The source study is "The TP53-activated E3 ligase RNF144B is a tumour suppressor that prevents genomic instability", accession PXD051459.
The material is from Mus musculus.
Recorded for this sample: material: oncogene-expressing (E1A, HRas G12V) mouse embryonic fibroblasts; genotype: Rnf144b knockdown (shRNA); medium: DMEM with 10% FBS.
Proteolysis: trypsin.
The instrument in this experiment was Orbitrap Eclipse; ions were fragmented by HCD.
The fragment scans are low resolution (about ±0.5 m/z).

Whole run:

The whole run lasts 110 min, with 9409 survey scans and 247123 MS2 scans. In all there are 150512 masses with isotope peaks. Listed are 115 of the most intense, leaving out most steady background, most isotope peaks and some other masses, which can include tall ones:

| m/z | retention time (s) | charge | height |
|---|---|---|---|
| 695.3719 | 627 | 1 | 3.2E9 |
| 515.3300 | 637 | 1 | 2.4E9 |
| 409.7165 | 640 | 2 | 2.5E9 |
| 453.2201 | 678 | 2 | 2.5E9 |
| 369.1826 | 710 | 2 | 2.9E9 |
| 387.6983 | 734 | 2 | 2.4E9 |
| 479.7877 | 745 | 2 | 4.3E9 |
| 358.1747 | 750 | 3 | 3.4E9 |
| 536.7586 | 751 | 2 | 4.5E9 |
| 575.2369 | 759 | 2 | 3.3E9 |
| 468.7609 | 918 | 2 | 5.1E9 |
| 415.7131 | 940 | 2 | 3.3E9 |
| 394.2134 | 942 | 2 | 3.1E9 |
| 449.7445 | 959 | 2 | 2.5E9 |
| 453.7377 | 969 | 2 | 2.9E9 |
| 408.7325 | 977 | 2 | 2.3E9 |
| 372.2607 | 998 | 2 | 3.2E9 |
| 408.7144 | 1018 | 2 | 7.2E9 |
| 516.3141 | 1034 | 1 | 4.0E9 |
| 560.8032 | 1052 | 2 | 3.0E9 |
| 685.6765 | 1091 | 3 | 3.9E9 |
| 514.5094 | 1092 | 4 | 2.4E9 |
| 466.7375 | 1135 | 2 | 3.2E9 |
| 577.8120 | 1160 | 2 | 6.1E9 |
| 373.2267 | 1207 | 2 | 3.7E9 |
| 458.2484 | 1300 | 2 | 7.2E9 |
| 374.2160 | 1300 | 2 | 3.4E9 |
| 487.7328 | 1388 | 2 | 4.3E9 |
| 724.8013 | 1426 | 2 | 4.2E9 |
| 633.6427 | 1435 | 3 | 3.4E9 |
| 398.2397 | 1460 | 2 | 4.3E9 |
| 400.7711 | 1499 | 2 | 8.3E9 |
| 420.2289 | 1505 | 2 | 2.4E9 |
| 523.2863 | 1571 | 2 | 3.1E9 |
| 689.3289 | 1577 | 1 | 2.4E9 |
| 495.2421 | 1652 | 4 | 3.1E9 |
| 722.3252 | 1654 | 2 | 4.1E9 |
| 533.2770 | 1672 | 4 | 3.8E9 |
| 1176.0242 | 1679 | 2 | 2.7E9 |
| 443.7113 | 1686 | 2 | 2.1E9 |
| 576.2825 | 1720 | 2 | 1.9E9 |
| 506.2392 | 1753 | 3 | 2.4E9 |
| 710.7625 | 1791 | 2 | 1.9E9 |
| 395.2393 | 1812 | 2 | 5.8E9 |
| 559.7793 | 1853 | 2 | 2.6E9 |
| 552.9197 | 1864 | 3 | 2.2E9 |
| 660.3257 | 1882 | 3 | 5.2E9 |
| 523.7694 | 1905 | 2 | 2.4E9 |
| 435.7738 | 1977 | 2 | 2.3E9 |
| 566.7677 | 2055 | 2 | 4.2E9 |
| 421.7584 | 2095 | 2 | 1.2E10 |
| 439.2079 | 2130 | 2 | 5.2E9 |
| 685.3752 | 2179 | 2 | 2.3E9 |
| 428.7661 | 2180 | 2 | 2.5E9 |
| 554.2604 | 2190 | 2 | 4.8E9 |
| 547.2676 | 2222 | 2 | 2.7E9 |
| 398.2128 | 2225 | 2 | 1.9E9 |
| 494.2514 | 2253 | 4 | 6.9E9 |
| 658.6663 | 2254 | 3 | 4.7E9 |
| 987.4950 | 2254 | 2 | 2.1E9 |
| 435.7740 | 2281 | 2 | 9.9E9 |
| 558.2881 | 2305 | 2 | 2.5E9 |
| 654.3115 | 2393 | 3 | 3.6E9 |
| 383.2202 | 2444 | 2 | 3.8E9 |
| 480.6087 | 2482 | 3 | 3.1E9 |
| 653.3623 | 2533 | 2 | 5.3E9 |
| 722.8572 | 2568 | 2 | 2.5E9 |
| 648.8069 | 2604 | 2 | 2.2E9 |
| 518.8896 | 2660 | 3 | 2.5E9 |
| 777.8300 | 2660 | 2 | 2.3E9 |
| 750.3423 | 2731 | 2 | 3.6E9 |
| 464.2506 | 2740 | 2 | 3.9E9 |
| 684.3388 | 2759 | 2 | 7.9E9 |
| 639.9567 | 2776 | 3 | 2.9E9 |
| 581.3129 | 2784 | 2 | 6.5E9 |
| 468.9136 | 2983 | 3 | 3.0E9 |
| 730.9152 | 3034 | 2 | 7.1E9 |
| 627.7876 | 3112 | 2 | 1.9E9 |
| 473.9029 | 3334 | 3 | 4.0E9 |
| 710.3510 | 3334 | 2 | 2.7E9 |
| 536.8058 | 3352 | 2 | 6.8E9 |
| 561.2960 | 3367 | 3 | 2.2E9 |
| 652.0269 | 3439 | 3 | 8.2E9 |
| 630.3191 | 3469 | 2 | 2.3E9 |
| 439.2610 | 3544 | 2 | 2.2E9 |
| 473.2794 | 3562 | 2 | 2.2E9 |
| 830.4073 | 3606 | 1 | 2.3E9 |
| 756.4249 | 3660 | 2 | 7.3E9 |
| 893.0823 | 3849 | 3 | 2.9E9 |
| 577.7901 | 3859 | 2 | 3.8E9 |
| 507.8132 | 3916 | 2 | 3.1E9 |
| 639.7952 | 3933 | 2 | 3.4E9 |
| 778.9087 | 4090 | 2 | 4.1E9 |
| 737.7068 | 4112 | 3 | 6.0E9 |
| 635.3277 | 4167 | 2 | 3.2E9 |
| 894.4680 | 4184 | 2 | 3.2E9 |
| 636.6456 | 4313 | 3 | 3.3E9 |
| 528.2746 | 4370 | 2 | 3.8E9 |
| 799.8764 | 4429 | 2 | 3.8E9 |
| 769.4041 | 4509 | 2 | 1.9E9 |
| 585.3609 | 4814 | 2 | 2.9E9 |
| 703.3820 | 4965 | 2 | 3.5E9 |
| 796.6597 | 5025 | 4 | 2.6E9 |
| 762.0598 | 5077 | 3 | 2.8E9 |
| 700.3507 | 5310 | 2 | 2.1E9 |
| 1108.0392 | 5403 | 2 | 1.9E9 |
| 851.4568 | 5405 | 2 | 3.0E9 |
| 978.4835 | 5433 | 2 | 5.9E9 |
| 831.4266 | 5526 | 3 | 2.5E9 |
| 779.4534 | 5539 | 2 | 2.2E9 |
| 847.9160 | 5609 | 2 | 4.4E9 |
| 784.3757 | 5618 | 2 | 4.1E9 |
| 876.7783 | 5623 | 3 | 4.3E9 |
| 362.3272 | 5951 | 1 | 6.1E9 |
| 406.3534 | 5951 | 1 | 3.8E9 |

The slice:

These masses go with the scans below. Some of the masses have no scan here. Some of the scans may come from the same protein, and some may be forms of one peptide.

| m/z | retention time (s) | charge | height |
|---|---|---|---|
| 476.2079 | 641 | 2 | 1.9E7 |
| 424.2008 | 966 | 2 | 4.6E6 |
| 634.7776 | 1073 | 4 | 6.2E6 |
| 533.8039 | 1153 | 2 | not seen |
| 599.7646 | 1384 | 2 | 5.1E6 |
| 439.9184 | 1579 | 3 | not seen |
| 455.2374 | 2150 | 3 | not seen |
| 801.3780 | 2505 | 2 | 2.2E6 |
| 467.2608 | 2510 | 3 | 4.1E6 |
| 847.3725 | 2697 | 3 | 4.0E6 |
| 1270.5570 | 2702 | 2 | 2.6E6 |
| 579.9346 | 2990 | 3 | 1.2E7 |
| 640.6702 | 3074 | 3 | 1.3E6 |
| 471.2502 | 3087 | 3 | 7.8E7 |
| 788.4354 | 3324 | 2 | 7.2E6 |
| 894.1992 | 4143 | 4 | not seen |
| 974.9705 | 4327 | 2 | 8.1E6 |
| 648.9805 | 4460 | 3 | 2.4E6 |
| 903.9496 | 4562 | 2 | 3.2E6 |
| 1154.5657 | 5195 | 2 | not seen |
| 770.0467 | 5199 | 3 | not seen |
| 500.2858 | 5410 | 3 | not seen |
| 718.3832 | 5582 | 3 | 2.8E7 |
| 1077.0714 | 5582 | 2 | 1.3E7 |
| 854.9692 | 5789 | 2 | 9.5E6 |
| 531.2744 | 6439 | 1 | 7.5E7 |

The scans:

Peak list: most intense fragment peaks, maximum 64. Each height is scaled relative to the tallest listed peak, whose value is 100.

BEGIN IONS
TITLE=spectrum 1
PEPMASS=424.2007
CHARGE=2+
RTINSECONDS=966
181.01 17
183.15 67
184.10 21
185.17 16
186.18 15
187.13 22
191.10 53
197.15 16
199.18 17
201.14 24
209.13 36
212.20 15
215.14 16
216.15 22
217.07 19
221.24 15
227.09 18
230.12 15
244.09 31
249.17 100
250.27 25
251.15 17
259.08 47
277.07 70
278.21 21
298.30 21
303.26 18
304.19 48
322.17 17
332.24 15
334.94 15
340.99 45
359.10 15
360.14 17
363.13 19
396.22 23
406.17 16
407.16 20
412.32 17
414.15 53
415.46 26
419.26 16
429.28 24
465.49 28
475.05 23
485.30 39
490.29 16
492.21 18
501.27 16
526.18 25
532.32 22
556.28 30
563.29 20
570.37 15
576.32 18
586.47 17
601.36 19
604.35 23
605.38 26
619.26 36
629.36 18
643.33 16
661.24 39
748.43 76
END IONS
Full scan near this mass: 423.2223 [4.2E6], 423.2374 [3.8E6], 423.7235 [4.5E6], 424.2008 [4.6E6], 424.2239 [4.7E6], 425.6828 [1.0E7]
What each peak is:
- 191.10: y2
- 249.17: a2
- 259.08: b2-18
- 277.07: b2
- 363.13: y4
- 396.22: b3-18
- 414.15: b3
- 415.46: precursor-18^2+
- 485.30: b4
- 556.28: b5
Shortlist:
  YLHAATGD | high
From: Cyclin-dependent kinase 4 inhibitor B (Cdkn2b, P55271)

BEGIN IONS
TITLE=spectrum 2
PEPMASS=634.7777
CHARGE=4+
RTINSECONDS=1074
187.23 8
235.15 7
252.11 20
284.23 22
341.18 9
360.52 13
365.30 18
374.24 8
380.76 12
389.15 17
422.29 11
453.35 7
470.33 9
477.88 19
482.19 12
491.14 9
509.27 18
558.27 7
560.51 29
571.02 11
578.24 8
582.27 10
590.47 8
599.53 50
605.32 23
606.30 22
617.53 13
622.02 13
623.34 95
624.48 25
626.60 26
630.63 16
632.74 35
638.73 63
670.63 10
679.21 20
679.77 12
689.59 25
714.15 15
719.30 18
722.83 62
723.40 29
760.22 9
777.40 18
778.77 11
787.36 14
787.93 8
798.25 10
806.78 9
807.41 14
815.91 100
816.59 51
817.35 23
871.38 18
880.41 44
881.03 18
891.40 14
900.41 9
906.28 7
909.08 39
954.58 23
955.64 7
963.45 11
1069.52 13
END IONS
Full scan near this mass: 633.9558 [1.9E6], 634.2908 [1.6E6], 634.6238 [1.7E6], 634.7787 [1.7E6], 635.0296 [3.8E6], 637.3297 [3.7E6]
What each peak is:
- 235.15: b2-17
- 252.11: b2
- 365.30: b3
- 389.15: b8^2+
- 422.29: b4
- 453.35: y12^3+
- 477.88: y8^2+
- 509.27: b5
- 560.51: y5
- 571.02: y10^2+
- 590.47: b12^2+
- 599.53: y11^2+
- 605.32: b6-18
- 623.34: b6
- 624.48: b6 M+1
- 630.63: precursor-18^4+
- 638.73: y18^3+
- 679.77: y12^2+
- 689.59: y6
- 722.83: y13^2+
- 777.40: b8
- 787.36: y14^2+
- 815.91: y15^2+
- 880.41: y16^2+
- 906.28: b9
- 909.08: y17^2+
- 954.58: y8
- 955.64: y8 M+1
- 963.45: b10
- 1069.52: y9
Shortlist:
  NHLGSNPGEGESC[Carbamidomethyl]GADHQEGSQLR | very high
From: Kinetochore-associated protein DSN1 homolog (Dsn1, Q9CYC5)

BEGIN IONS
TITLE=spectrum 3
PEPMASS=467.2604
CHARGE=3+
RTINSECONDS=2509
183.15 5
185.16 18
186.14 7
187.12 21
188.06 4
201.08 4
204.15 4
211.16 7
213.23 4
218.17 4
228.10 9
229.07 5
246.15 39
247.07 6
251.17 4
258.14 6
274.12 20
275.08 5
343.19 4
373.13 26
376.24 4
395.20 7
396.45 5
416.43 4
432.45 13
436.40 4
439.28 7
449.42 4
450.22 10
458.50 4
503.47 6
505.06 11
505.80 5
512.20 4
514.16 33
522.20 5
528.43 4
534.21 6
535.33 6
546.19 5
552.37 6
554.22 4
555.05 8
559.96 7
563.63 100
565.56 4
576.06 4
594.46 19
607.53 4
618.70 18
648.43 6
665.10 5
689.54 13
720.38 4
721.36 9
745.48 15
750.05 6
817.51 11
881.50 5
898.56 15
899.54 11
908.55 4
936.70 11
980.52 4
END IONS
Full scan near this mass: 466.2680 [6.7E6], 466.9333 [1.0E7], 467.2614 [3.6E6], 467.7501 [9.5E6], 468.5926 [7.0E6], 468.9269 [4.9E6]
What each peak is:
- 187.12: b3^2+
- 274.12: y2
- 373.13: b3
- 450.22: b8^2+ or y8^2+
- 514.16: y9^2+
- 563.63: b10^2+
Shortlist:
  DQEKVAEVARVR | low
  IVGAEIQHITYR | very low
From: Leucine-rich repeat-containing protein 45 (Lrrc45, Q8CIM1), if the peptide is right

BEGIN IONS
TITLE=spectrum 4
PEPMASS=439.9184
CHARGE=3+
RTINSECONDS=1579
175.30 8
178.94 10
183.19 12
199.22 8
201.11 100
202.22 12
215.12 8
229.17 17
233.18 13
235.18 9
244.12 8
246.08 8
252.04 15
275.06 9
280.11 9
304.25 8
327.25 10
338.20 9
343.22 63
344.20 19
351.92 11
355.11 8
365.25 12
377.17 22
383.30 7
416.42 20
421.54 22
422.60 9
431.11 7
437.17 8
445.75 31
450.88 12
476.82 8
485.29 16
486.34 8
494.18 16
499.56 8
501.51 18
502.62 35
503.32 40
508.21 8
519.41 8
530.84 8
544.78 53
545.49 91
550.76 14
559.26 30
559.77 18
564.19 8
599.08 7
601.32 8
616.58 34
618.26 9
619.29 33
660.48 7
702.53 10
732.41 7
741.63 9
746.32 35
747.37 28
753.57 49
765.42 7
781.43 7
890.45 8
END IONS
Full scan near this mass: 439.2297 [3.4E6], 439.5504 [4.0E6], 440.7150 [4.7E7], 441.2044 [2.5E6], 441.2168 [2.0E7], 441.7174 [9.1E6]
What each peak is:
- 175.30: y1
- 183.19: b2-18
- 201.11: b2
- 235.18: b6^3+
- 351.92: b6^2+
- 416.42: y4
- 445.75: y8^2+
- 502.62: y9^2+
- 503.32: y5
- 559.26: y10^2+
- 616.58: y6
- 702.53: b6
- 753.57: y7
- 890.45: y8
Shortlist:
  SLINHHLSGLAR | very high
From: Phosducin-like protein 3 (Pdcl3, Q8BVF2)

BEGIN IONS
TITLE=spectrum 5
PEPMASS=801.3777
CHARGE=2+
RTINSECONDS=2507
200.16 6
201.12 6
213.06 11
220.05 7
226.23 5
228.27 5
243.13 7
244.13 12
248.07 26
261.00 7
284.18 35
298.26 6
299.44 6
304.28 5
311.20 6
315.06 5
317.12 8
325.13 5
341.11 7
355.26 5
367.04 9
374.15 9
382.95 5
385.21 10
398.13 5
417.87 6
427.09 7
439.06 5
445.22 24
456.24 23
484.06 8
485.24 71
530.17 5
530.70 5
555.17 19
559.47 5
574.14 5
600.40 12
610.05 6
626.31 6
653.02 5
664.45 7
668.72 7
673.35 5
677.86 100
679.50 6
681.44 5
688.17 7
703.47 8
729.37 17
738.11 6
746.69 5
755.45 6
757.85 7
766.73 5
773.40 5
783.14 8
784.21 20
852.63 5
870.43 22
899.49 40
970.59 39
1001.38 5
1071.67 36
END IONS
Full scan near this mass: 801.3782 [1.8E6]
What each peak is:
- 220.05: a2
- 243.13: y2-17
- 248.07: b2
- 374.15: a4
- 485.24: y5
- 600.40: y6
- 677.86: y14^2+
- 703.47: b7
- 729.37: y7
- 784.21: b8-18
- 899.49: y9
- 970.59: y10
- 1071.67: y11
Shortlist:
  SC[Carbamidomethyl]PGETAVAEDPAGLK | very high
From: Transcription termination factor 2 (Ttf2, Q5NC05)

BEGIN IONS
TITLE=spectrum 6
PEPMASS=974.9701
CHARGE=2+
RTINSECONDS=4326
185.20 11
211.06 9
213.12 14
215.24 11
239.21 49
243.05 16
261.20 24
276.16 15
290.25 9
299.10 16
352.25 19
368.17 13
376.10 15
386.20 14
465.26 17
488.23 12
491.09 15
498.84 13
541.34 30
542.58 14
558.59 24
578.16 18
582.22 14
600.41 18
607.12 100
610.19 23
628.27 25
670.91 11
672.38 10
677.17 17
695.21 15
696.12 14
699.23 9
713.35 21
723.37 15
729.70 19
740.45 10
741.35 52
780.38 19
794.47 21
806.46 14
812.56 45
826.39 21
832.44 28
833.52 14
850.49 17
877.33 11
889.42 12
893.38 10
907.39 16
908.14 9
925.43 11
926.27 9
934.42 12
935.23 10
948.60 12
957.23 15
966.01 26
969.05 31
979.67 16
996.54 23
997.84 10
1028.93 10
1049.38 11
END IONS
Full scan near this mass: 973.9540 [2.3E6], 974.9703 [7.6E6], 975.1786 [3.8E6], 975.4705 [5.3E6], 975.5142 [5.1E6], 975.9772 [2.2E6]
What each peak is:
- 215.24: a2
- 243.05: b2
- 261.20: y3
- 376.10: y4
- 491.09: y5 or b4
- 578.16: y6
- 610.19: b5-18
- 628.27: b5
- 677.17: y7
- 713.35: a6
- 723.37: b6-18
- 741.35: b6
- 780.38: y15^2+
- 794.47: b7-18
- 806.46: y8
- 812.56: b7
- 893.38: y9
- 966.01: precursor-18^2+
Shortlist:
  EIFTHLAPFSEVSDDGGK | very high
From: DENN domain-containing protein 10 (Dennd10, Q9D8N2)

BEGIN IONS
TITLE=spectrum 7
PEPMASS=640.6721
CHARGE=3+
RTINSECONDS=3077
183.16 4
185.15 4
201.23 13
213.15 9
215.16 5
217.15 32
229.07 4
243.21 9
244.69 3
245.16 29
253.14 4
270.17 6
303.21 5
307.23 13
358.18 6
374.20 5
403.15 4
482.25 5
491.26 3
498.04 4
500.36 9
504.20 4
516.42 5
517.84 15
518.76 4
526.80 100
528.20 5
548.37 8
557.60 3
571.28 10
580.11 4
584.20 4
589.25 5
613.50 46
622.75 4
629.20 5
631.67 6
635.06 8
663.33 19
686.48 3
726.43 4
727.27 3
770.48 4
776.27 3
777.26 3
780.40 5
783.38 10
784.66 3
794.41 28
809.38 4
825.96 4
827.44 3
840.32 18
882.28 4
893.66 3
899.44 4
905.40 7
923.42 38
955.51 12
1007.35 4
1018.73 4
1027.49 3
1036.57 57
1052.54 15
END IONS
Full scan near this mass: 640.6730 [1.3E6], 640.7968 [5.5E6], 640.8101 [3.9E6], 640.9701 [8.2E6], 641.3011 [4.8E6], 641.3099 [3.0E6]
What each peak is:
- 303.21: y2
- 571.28: b5
- 780.40: y7
- 809.38: b16^2+
- 893.66: y8
- 899.44: b9
- 1027.49: b10
Shortlist:
  RALDDGVGN[Deamidated]QLGALVHQR | low
From: Far upstream element (FUSE) binding protein 3 (Fubp3, Q3TIX6), if the peptide is right

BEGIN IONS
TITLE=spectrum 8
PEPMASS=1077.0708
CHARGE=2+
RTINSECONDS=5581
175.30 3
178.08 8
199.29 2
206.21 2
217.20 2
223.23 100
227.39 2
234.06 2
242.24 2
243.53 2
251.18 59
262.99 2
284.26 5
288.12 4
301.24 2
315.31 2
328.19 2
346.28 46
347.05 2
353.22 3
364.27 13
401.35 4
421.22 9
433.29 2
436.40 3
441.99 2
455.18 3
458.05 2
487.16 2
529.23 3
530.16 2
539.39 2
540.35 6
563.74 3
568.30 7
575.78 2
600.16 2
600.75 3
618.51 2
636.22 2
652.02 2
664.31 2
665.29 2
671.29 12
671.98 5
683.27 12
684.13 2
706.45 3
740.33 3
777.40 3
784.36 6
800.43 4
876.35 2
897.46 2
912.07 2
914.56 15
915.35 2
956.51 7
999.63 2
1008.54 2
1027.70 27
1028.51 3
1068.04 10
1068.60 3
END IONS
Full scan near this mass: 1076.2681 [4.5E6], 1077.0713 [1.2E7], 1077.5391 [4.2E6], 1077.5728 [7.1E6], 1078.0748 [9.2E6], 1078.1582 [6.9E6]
What each peak is:
- 175.30: y1
- 223.23: a2
- 251.18: b2
- 288.12: y2
- 346.28: b3-18
- 364.27: b3
- 401.35: y3
- 421.22: b4
- 529.23: y4
- 540.35: a5
- 568.30: b5
- 665.29: b6-18
- 671.29: y6
- 683.27: b6
- 684.13: b6 M+1
- 784.36: b7
- 800.43: y7
- 897.46: y8-17
- 914.56: y8
- 956.51: b9
- 1027.70: y9
- 1028.51: y9 M+1
- 1068.04: precursor-18^2+
Shortlist:
  HILGFDTGDAVLNEAAQILR | very high
From: RNA transcription, translation and transport factor protein (RTRAF, Q9CQE8)

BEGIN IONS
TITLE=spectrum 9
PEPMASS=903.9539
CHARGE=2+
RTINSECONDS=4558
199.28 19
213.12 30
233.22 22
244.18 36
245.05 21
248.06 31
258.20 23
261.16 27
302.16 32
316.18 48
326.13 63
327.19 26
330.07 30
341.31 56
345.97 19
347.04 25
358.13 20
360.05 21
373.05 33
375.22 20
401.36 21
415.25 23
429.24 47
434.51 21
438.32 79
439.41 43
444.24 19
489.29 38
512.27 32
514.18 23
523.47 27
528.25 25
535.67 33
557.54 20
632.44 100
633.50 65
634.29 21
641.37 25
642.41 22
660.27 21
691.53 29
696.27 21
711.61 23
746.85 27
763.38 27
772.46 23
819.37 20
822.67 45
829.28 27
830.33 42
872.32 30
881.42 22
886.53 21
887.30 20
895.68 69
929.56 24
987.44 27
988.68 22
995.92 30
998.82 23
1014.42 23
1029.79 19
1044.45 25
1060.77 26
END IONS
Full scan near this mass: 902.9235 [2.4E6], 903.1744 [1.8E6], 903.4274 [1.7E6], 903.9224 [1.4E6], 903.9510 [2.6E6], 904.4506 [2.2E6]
What each peak is:
- 233.22: a2
- 244.18: y2
- 261.16: b2
- 341.31: y3
- 438.32: y4
- 489.29: b4
- 632.44: y6
- 763.38: y7
- 822.67: y15^2+
- 1044.45: b9
Shortlist:
  YPLDPDTELMPPPPPK | very high
From: mRNA-capping enzyme (Rngtt, O55236)

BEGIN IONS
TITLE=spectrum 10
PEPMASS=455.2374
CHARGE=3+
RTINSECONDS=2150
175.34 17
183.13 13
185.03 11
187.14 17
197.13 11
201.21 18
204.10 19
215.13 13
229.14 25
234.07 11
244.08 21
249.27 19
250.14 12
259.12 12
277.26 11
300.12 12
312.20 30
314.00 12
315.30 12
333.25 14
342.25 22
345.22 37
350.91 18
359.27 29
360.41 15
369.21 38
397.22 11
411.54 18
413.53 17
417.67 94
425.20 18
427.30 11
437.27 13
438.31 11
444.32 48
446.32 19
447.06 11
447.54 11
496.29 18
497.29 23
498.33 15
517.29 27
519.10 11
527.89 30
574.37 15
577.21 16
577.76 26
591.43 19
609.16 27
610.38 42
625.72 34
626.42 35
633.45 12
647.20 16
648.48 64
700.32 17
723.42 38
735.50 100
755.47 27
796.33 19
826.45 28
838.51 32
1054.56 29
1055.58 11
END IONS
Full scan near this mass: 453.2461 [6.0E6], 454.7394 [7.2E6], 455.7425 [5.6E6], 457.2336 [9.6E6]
What each peak is:
- 183.13: a2
- 249.27: y4^2+
- 312.20: y2
- 314.00: y8^3+ or y5^2+
- 369.21: y3
- 417.67: y11^3+
- 425.20: b4
- 497.29: y4
- 527.89: y9^2+
- 591.43: b6-18
- 625.72: y11^2+
- 626.42: y5
- 755.47: y6
- 826.45: y7
- 1054.56: y9
- 1055.58: y9 M+1
Shortlist:
  LPVDLAEEQGHR | very high
From: Cyclin-dependent kinase 4 inhibitor B (Cdkn2b, P55271)

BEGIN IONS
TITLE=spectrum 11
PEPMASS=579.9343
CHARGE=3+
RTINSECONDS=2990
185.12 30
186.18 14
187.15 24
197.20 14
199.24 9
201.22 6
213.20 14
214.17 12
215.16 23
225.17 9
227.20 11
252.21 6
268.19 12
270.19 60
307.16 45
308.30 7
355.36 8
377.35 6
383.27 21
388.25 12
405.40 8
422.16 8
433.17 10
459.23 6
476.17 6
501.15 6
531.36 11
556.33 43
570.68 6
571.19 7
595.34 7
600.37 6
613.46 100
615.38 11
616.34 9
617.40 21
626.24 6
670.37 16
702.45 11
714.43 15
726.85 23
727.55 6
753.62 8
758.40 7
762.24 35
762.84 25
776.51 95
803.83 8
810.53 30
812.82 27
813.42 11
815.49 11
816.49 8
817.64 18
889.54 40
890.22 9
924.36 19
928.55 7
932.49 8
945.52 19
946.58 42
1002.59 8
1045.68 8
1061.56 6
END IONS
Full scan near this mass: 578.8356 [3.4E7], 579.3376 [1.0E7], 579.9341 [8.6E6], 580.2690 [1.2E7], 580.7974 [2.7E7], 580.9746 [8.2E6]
What each peak is:
- 187.15: a2
- 197.20: b2-18
- 215.16: b2
- 268.19: b3-18
- 307.16: y2
- 422.16: y3
- 531.36: y9^2+
- 626.24: y5
- 670.37: y11^2+
- 726.85: y12^2+
- 762.24: y13^2+
- 803.83: y14-18^2+
- 810.53: y7
- 812.82: y14^2+
- 924.36: y8
- 928.55: b8
- 1061.56: y9
Shortlist:
  LTALDYHNPSGFN[Deamidated]C[Carbamidomethyl]K | very high
From: RNA transcription, translation and transport factor protein (RTRAF, Q9CQE8)

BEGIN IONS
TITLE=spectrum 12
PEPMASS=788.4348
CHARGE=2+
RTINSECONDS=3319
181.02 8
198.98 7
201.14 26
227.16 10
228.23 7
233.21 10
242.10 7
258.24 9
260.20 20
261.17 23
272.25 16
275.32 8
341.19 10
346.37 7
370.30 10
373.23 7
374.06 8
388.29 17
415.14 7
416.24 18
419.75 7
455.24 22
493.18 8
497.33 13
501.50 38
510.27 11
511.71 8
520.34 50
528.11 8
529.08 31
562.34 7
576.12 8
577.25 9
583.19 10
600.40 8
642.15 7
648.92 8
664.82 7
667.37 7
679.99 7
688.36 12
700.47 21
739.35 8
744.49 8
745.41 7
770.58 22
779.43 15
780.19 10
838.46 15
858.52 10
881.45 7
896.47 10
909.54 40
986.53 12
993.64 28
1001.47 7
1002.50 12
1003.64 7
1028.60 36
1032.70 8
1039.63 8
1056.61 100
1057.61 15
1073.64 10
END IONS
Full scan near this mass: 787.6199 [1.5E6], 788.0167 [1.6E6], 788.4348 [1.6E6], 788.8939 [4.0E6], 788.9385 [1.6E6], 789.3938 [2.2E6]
What each peak is:
- 227.16: b2-17
- 260.20: y2
- 341.19: b3-17
- 370.30: b7^2+
- 455.24: b4
- 497.33: y9^2+
- 520.34: y4
- 529.08: b10^2+
- 583.19: b5
- 667.37: y5
- 739.35: b7
- 779.43: precursor-18^2+
- 838.46: b8
- 881.45: a9
- 909.54: b9
- 993.64: y9
- 1028.60: a10
- 1039.63: b10-17
- 1056.61: b10
- 1057.61: b10 M+1
Shortlist:
  RSNPQVGVAFPYIK | very high
From: X-ray repair cross-complementing protein 5 (Xrcc5, P27641)

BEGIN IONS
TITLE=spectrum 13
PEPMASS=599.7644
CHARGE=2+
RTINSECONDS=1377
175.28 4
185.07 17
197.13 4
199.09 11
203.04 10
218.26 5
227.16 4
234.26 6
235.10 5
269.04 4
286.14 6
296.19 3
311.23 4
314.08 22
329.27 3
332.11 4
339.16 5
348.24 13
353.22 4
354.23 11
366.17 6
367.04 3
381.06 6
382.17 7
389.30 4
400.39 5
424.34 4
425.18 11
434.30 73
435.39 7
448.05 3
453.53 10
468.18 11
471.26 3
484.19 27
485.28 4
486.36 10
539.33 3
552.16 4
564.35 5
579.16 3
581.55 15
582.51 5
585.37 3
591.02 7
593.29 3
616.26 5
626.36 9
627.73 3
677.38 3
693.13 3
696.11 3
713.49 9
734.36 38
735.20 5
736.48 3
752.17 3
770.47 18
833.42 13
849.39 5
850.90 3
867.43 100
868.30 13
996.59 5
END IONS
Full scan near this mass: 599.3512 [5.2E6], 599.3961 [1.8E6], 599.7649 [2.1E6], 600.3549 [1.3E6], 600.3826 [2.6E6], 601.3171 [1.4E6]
What each peak is:
- 185.07: b2-18
- 203.04: b2
- 234.26: y2
- 314.08: b3-18
- 332.11: b3
- 348.24: y7-18^2+
- 434.30: y9^2+
- 468.18: y4 or b5-18
- 486.36: b5
- 539.33: y5
- 626.36: y6
- 713.49: y7
- 770.47: y8
- 849.39: y9-18
- 867.43: y9
- 868.30: y9 M+1
- 996.59: y10
Shortlist:
  DSEPGSSASFSK | very high
From: mRNA-capping enzyme (Rngtt, O55236)

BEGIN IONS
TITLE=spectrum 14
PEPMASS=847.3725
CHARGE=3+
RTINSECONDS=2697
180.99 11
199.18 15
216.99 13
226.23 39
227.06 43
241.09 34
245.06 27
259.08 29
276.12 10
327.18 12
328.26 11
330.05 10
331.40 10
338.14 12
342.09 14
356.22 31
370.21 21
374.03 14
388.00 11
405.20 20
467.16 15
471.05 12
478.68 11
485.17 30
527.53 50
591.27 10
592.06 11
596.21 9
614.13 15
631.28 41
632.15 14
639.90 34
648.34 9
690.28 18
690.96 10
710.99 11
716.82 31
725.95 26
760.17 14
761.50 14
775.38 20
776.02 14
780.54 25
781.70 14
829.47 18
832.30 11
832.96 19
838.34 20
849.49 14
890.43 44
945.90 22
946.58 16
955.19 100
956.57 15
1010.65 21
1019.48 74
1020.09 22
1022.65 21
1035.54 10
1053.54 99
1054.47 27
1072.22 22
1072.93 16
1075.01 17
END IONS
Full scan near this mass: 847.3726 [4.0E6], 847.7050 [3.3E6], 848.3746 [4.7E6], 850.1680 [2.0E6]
What each peak is:
- 216.99: a2
- 227.06: b2-18
- 245.06: b2
- 276.12: y2
- 374.03: b3
- 405.20: y3
- 485.17: b4-18
- 527.53: y9^2+
- 614.13: b5-18 or y5-17
- 631.28: y5
- 639.90: y11^2+
- 690.28: y12^2+
- 725.95: y13^2+
- 760.17: y6 or y20-18^3+
- 775.38: y14^2+
- 890.43: y16^2+
- 955.19: y17^2+
- 956.57: y8
- 1019.48: y18^2+
- 1035.54: y9-18
- 1053.54: y9
- 1054.47: y9 M+1
Shortlist:
  EDEEEEDDVATPKPPVEPEEEK | very high
From: Cytoplasmic dynein 1 intermediate chain 2 (Dync1i2, O88487)

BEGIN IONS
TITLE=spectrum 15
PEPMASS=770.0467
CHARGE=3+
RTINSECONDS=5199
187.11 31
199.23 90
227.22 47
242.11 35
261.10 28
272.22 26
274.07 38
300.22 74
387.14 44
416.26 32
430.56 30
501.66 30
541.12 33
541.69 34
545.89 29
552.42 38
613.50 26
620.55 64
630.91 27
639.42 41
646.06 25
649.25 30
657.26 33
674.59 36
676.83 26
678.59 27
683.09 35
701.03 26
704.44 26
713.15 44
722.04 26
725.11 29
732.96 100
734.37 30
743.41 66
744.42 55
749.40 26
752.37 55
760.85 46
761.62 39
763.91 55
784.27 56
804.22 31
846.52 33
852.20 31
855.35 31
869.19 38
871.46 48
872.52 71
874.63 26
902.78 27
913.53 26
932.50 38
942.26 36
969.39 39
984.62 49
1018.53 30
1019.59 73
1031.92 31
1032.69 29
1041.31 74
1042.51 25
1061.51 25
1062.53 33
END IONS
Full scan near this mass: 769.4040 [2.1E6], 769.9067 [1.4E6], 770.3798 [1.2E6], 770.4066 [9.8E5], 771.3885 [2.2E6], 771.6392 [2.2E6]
What each peak is:
- 261.10: b2
- 541.69: y13^2+
- 613.50: y7
- 620.55: y15^2+
- 649.25: y16^2+
- 732.96: y18^2+
- 784.27: y10
- 913.53: y11
- 984.62: y12
Shortlist:
  MELDLELPAGASPAEGGGPGGGGLR | high
From: P2R1A-PPP2R2A-interacting phosphatase regulator 1 (Pabir1, Q9DB52)

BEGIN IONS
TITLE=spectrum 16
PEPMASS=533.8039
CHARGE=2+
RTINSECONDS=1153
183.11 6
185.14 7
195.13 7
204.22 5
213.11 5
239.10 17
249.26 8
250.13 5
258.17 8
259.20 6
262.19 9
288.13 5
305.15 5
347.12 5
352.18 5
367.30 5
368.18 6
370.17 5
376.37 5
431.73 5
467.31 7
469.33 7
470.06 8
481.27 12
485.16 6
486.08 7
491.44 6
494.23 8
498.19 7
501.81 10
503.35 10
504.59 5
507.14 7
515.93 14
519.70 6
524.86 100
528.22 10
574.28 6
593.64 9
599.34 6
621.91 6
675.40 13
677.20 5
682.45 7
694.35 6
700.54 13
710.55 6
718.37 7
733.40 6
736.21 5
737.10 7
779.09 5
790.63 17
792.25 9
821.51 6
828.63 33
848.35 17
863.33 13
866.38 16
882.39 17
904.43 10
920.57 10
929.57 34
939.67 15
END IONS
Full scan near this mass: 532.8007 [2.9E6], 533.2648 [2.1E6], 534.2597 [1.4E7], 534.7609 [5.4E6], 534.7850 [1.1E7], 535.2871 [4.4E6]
What each peak is:
- 239.10: b2
- 288.13: y2
- 368.18: y3-17
- 469.33: y4-17
- 524.86: precursor-18^2+
- 599.34: y5
- 700.54: y6
- 828.63: y7
- 929.57: y8
Shortlist:
  HTQTLTPLR | very high
From: 3'-5' exoribonuclease HELZ2 (Helz2, E9QAM5)

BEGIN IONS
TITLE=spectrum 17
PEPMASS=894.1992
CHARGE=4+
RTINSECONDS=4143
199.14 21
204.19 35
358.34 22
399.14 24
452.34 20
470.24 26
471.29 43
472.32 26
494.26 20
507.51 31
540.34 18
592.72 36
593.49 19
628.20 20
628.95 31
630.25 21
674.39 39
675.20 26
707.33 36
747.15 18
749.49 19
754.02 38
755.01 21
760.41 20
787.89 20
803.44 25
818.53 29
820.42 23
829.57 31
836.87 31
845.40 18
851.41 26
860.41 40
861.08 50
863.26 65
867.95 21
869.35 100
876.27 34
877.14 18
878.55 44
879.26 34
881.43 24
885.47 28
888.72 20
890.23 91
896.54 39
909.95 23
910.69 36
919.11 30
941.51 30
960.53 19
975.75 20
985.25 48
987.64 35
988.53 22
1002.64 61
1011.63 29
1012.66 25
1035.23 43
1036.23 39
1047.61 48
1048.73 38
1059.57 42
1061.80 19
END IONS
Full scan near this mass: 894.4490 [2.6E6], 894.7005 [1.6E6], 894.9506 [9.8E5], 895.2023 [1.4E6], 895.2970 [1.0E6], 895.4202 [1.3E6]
What each peak is:
- 199.14: b2
- 204.19: y2
- 399.14: b4
- 452.34: b5-18
- 470.24: b5
- 494.26: b10^2+
- 507.51: y5
- 707.33: y7
- 749.49: b8
- 754.02: b14^2+
- 803.44: b15^2+ or y8-17
- 820.42: y8
- 860.41: b16^2+
- 863.26: y24^3+
- 878.55: y17^2+
- 881.43: b25^3+
- 909.95: b17^2+
- 919.11: b26^3+ or y18-18^2+
- 985.25: y19^2+
- 987.64: b10
- 988.53: b10 M+1
- 1047.61: y10
- 1048.73: y10 M+1
- 1059.57: y30^3+
Shortlist:
  TPLSAAAHTHPVYC[Carbamidomethyl]VNVVGTQN[Deamidated]AHNLISISTDGK | low
  TPLSAAAHTHPVYC[Carbamidomethyl]VNVVGTQNAHN[Deamidated]LISISTDGK | very low
  TPLSAAAHTHPVYC[Carbamidomethyl]VNVVGTQ[Deamidated]NAHNLISISTDGK | very low
From: Cytoplasmic dynein 1 intermediate chain 2 (Dync1i2, O88487)

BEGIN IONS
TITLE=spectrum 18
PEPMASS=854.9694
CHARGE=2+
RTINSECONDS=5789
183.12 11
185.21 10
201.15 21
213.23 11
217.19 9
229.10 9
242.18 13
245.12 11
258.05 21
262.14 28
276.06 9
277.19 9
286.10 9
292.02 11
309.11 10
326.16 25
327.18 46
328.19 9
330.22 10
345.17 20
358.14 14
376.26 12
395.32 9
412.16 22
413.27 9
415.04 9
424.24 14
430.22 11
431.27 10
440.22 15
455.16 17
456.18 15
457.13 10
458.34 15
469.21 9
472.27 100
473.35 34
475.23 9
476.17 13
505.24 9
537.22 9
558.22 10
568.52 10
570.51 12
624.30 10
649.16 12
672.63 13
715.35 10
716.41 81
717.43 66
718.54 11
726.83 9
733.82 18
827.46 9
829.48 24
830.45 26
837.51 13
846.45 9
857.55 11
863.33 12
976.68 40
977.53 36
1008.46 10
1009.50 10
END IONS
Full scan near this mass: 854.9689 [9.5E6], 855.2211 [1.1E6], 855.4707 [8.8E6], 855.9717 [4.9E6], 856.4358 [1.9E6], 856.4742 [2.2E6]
What each peak is:
- 245.12: y2-17
- 258.05: b3
- 262.14: y2
- 327.18: b4-18
- 345.17: b4
- 430.22: a5
- 440.22: b5-18
- 458.34: b5
- 472.27: y4
- 473.35: y4 M+1
- 715.35: b7-18
- 716.41: y6
- 829.48: y7
- 976.68: y8
Shortlist:
  SGISLQFFLPFPIDK | very high
From: X-ray repair cross-complementing protein 5 (Xrcc5, P27641)

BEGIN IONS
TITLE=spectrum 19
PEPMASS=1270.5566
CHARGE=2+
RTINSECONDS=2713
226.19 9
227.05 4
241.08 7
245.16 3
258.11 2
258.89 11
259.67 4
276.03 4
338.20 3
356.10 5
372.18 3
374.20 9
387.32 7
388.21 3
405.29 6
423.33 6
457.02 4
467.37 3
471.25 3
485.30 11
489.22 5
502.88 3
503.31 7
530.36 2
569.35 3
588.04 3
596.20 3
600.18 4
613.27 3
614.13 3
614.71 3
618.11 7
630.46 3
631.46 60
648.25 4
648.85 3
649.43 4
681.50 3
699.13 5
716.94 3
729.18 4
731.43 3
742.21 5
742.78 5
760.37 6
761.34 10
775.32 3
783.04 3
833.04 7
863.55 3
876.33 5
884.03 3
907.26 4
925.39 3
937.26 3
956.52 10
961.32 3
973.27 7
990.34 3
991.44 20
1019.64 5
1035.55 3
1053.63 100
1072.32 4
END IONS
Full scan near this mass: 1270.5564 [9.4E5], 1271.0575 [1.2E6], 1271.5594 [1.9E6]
The same neutral mass as scan 14, in a different charge state and at about the same time. Recurring here: that scan's b2, b3, y3, y5, y8 and y9.
What each peak is:
- 245.16: b2
- 356.10: b3-18
- 374.20: b3
- 387.32: y3-18
- 405.29: y3
- 485.30: b4-18
- 503.31: b4
- 631.46: y5
- 760.37: y6
- 761.34: b6
- 876.33: b7
- 956.52: y8
- 991.44: b8
- 1035.55: y9-18
- 1053.63: y9
Shortlist:
  EDEEEEDDVATPKPPVEPEEEK | very high
From: Cytoplasmic dynein 1 intermediate chain 2 (Dync1i2, O88487)

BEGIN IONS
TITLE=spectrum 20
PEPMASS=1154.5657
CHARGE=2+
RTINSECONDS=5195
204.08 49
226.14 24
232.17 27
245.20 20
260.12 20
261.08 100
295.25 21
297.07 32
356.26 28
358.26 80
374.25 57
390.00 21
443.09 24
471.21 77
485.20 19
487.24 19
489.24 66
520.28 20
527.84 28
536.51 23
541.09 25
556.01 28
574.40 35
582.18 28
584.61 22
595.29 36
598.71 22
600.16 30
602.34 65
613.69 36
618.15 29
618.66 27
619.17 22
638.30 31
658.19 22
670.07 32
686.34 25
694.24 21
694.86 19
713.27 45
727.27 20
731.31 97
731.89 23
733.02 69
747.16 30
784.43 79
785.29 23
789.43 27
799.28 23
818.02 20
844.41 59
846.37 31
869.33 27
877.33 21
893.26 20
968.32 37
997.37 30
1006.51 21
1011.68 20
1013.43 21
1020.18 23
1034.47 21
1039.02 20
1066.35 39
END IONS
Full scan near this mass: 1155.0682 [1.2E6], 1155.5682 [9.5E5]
The same neutral mass as scan 15, at another charge and at about the same time. Recurring here: scan 15's b2, y10 and y18^2+.
What each peak is:
- 261.08: b2
- 356.26: b3-18
- 374.25: b3
- 471.21: b4-18
- 489.24: b4
- 595.29: y7-18
- 602.34: b5
- 713.27: b6-18
- 727.27: y9
- 731.31: b6
- 733.02: y18^2+
- 784.43: y10
- 785.29: y10 M+1
- 789.43: y19^2+
- 844.41: b7
- 968.32: y22^2+
Shortlist:
  MELDLELPAGASPAEGGGPGGGGLR | very high
From: P2R1A-PPP2R2A-interacting phosphatase regulator 1 (Pabir1, Q9DB52)

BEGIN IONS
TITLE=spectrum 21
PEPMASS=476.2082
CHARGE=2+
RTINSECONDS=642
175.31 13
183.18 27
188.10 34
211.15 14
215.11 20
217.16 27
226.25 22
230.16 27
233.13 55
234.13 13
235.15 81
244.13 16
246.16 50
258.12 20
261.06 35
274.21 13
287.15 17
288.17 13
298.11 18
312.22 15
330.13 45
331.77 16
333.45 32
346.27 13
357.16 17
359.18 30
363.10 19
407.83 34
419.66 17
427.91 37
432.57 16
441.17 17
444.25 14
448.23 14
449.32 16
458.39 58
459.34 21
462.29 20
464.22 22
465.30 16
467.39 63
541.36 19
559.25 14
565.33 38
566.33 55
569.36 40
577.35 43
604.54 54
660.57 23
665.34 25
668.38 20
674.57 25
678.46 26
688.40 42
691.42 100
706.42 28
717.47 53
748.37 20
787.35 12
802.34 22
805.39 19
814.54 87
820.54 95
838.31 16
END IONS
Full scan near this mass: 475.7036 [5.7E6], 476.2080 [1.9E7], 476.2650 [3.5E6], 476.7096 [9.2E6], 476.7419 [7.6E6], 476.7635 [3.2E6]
What each peak is:
- 233.13: a2
- 246.16: y2
- 261.06: b2
- 333.45: y3
- 346.27: y6^2+
- 357.16: b3-18
- 462.29: y4
- 467.39: precursor-18^2+
- 577.35: y5
- 691.42: y6
- 706.42: b6
- 787.35: b7-18
- 805.39: b7
- 820.54: y7
Shortlist:
  MENDESVK | very high
From: Myelin expression factor 2 (Myef2, Q8C854)

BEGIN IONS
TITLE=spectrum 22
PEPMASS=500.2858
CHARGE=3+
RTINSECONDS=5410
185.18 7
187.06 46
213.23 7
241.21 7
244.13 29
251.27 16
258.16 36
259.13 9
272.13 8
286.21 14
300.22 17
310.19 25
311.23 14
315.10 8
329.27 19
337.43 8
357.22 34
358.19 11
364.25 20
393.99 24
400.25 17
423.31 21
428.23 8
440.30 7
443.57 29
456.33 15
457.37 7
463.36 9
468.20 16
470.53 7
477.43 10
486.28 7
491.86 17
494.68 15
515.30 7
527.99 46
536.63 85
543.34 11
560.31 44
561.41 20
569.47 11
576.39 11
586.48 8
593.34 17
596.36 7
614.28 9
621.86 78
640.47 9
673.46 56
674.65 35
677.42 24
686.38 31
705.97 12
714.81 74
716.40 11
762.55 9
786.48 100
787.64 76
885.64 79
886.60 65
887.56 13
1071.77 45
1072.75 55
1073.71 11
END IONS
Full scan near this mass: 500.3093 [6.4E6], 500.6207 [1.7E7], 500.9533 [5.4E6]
What each peak is:
- 258.16: b3
- 310.19: y2
- 315.10: b4
- 337.43: y5^2+
- 357.22: b7^2+
- 393.99: y6^2+
- 400.25: a5
- 423.31: y3
- 428.23: b5
- 443.57: y7^2+
- 470.53: b9^2+
- 494.68: precursor-18^3+
- 536.63: y8^2+
- 543.34: y4-17
- 560.31: y4
- 561.41: y4 M+1
- 586.48: b11-18^2+
- 593.34: y9^2+
- 596.36: b6-18
- 614.28: b6
- 621.86: y10^2+
- 673.46: y5
- 686.38: y11^2+
- 714.81: y12^2+
- 786.48: y6
- 885.64: y7
- 1071.77: y8
Shortlist:
  AGEGLWVILHLYK | very high
From: Phosducin-like protein 3 (Pdcl3, Q8BVF2)

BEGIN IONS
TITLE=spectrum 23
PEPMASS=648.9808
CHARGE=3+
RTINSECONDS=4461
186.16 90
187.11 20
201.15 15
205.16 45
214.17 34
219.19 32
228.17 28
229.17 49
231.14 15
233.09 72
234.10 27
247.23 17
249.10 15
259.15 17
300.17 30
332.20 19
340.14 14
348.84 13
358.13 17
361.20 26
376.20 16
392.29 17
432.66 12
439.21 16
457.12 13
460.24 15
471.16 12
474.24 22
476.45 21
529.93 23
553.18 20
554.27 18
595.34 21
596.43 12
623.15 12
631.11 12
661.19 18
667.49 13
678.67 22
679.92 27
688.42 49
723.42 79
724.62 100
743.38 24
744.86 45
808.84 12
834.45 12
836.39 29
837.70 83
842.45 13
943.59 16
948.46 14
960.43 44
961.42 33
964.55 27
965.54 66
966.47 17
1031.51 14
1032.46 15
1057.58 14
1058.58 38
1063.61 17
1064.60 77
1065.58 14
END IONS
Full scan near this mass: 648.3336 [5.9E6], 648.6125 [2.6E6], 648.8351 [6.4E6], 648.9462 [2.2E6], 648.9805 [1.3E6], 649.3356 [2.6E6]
What each peak is:
- 231.14: a2
- 259.15: b2
- 340.14: b3-18
- 358.13: b3
- 439.21: b4-18
- 457.12: b4
- 529.93: y9^2+
- 595.34: y10^2+
- 688.42: y11^2+
- 743.38: y6
- 744.86: y12^2+
- 842.45: y7
- 943.59: y8
- 1058.58: y9
Shortlist:
  EEVVLWMN[Deamidated]TVGPYHNR | high
From: Transmembrane 9 superfamily member 3 (Tm9sf3, Q9ET30)

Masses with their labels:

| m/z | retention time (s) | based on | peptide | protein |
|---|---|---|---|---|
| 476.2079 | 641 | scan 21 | MENDESVK | Myef2 |
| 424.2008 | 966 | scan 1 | YLHAATGD | Cdkn2b |
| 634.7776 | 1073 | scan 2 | NHLGSNPGEGESC[Carbamidomethyl]GADHQEGSQLR | Dsn1 |
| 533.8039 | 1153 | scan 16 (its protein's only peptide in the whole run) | HTQTLTPLR | Helz2 (rests on one peptide) |
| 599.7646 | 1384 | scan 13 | DSEPGSSASFSK | Rngtt |
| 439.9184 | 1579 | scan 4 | SLINHHLSGLAR | Pdcl3 |
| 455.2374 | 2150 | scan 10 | LPVDLAEEQGHR | Cdkn2b |
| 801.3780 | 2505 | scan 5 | SC[Carbamidomethyl]PGETAVAEDPAGLK | Ttf2 |
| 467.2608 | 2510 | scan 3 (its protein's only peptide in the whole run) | DQEKVAEVARVR (only a guess) | Lrrc45, if the peptide is right (rests on one peptide) |
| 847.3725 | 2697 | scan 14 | EDEEEEDDVATPKPPVEPEEEK | Dync1i2 |
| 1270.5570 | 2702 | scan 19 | EDEEEEDDVATPKPPVEPEEEK | Dync1i2 |
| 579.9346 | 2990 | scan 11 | LTALDYHNPSGFN[Deamidated]C[Carbamidomethyl]K | RTRAF |
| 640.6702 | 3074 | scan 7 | RALDDGVGN[Deamidated]QLGALVHQR (uncertain) | Fubp3, if the peptide is right |
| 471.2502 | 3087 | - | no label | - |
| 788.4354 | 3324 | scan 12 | RSNPQVGVAFPYIK | Xrcc5 |
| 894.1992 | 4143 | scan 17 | TPLSAAAHTHPVYC[Carbamidomethyl]VNVVGTQN[Deamidated]AHNLISISTDGK (site uncertain) | Dync1i2 |
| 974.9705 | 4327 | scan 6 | EIFTHLAPFSEVSDDGGK | Dennd10 |
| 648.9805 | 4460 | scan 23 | EEVVLWMN[Deamidated]TVGPYHNR | Tm9sf3 |
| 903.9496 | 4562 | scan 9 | YPLDPDTELMPPPPPK | Rngtt |
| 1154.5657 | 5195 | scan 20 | MELDLELPAGASPAEGGGPGGGGLR | Pabir1 |
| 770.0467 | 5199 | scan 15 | MELDLELPAGASPAEGGGPGGGGLR | Pabir1 |
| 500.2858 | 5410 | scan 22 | AGEGLWVILHLYK | Pdcl3 |
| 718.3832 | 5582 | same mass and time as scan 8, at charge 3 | HILGFDTGDAVLNEAAQILR | RTRAF |
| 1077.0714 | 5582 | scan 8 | HILGFDTGDAVLNEAAQILR | RTRAF |
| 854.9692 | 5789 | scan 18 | SGISLQFFLPFPIDK | Xrcc5 |
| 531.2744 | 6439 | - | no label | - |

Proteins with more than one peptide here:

- Scans 1 and 10: 2 peptides of Cyclin-dependent kinase 4 inhibitor B (Cdkn2b, P55271). These scans cover residues 107-118 and 123-130 of its 130 residues.
- Scans 4 and 22: 2 peptides of Phosducin-like protein 3 (Pdcl3, Q8BVF2). These scans cover residues 110-122 and 129-140 of its 240 residues.
- Scans 8 and 11: 2 peptides of RNA transcription, translation and transport factor protein (RTRAF, Q9CQE8). These scans cover residues 6-20 and 186-205 of its 244 residues.
- Scans 9 and 13: 2 peptides of mRNA-capping enzyme (Rngtt, O55236). These scans cover residues 209-220 and 576-591 of its 597 residues.
- Scans 12 and 18: 2 peptides of X-ray repair cross-complementing protein 5 (Xrcc5, P27641). These scans cover residues 157-171 and 400-413 of its 732 residues.
- Scans 14, 17 and 19: 2 peptides of Cytoplasmic dynein 1 intermediate chain 2 (Dync1i2, O88487). These scans cover residues 144-165 and 347-380 of its 612 residues.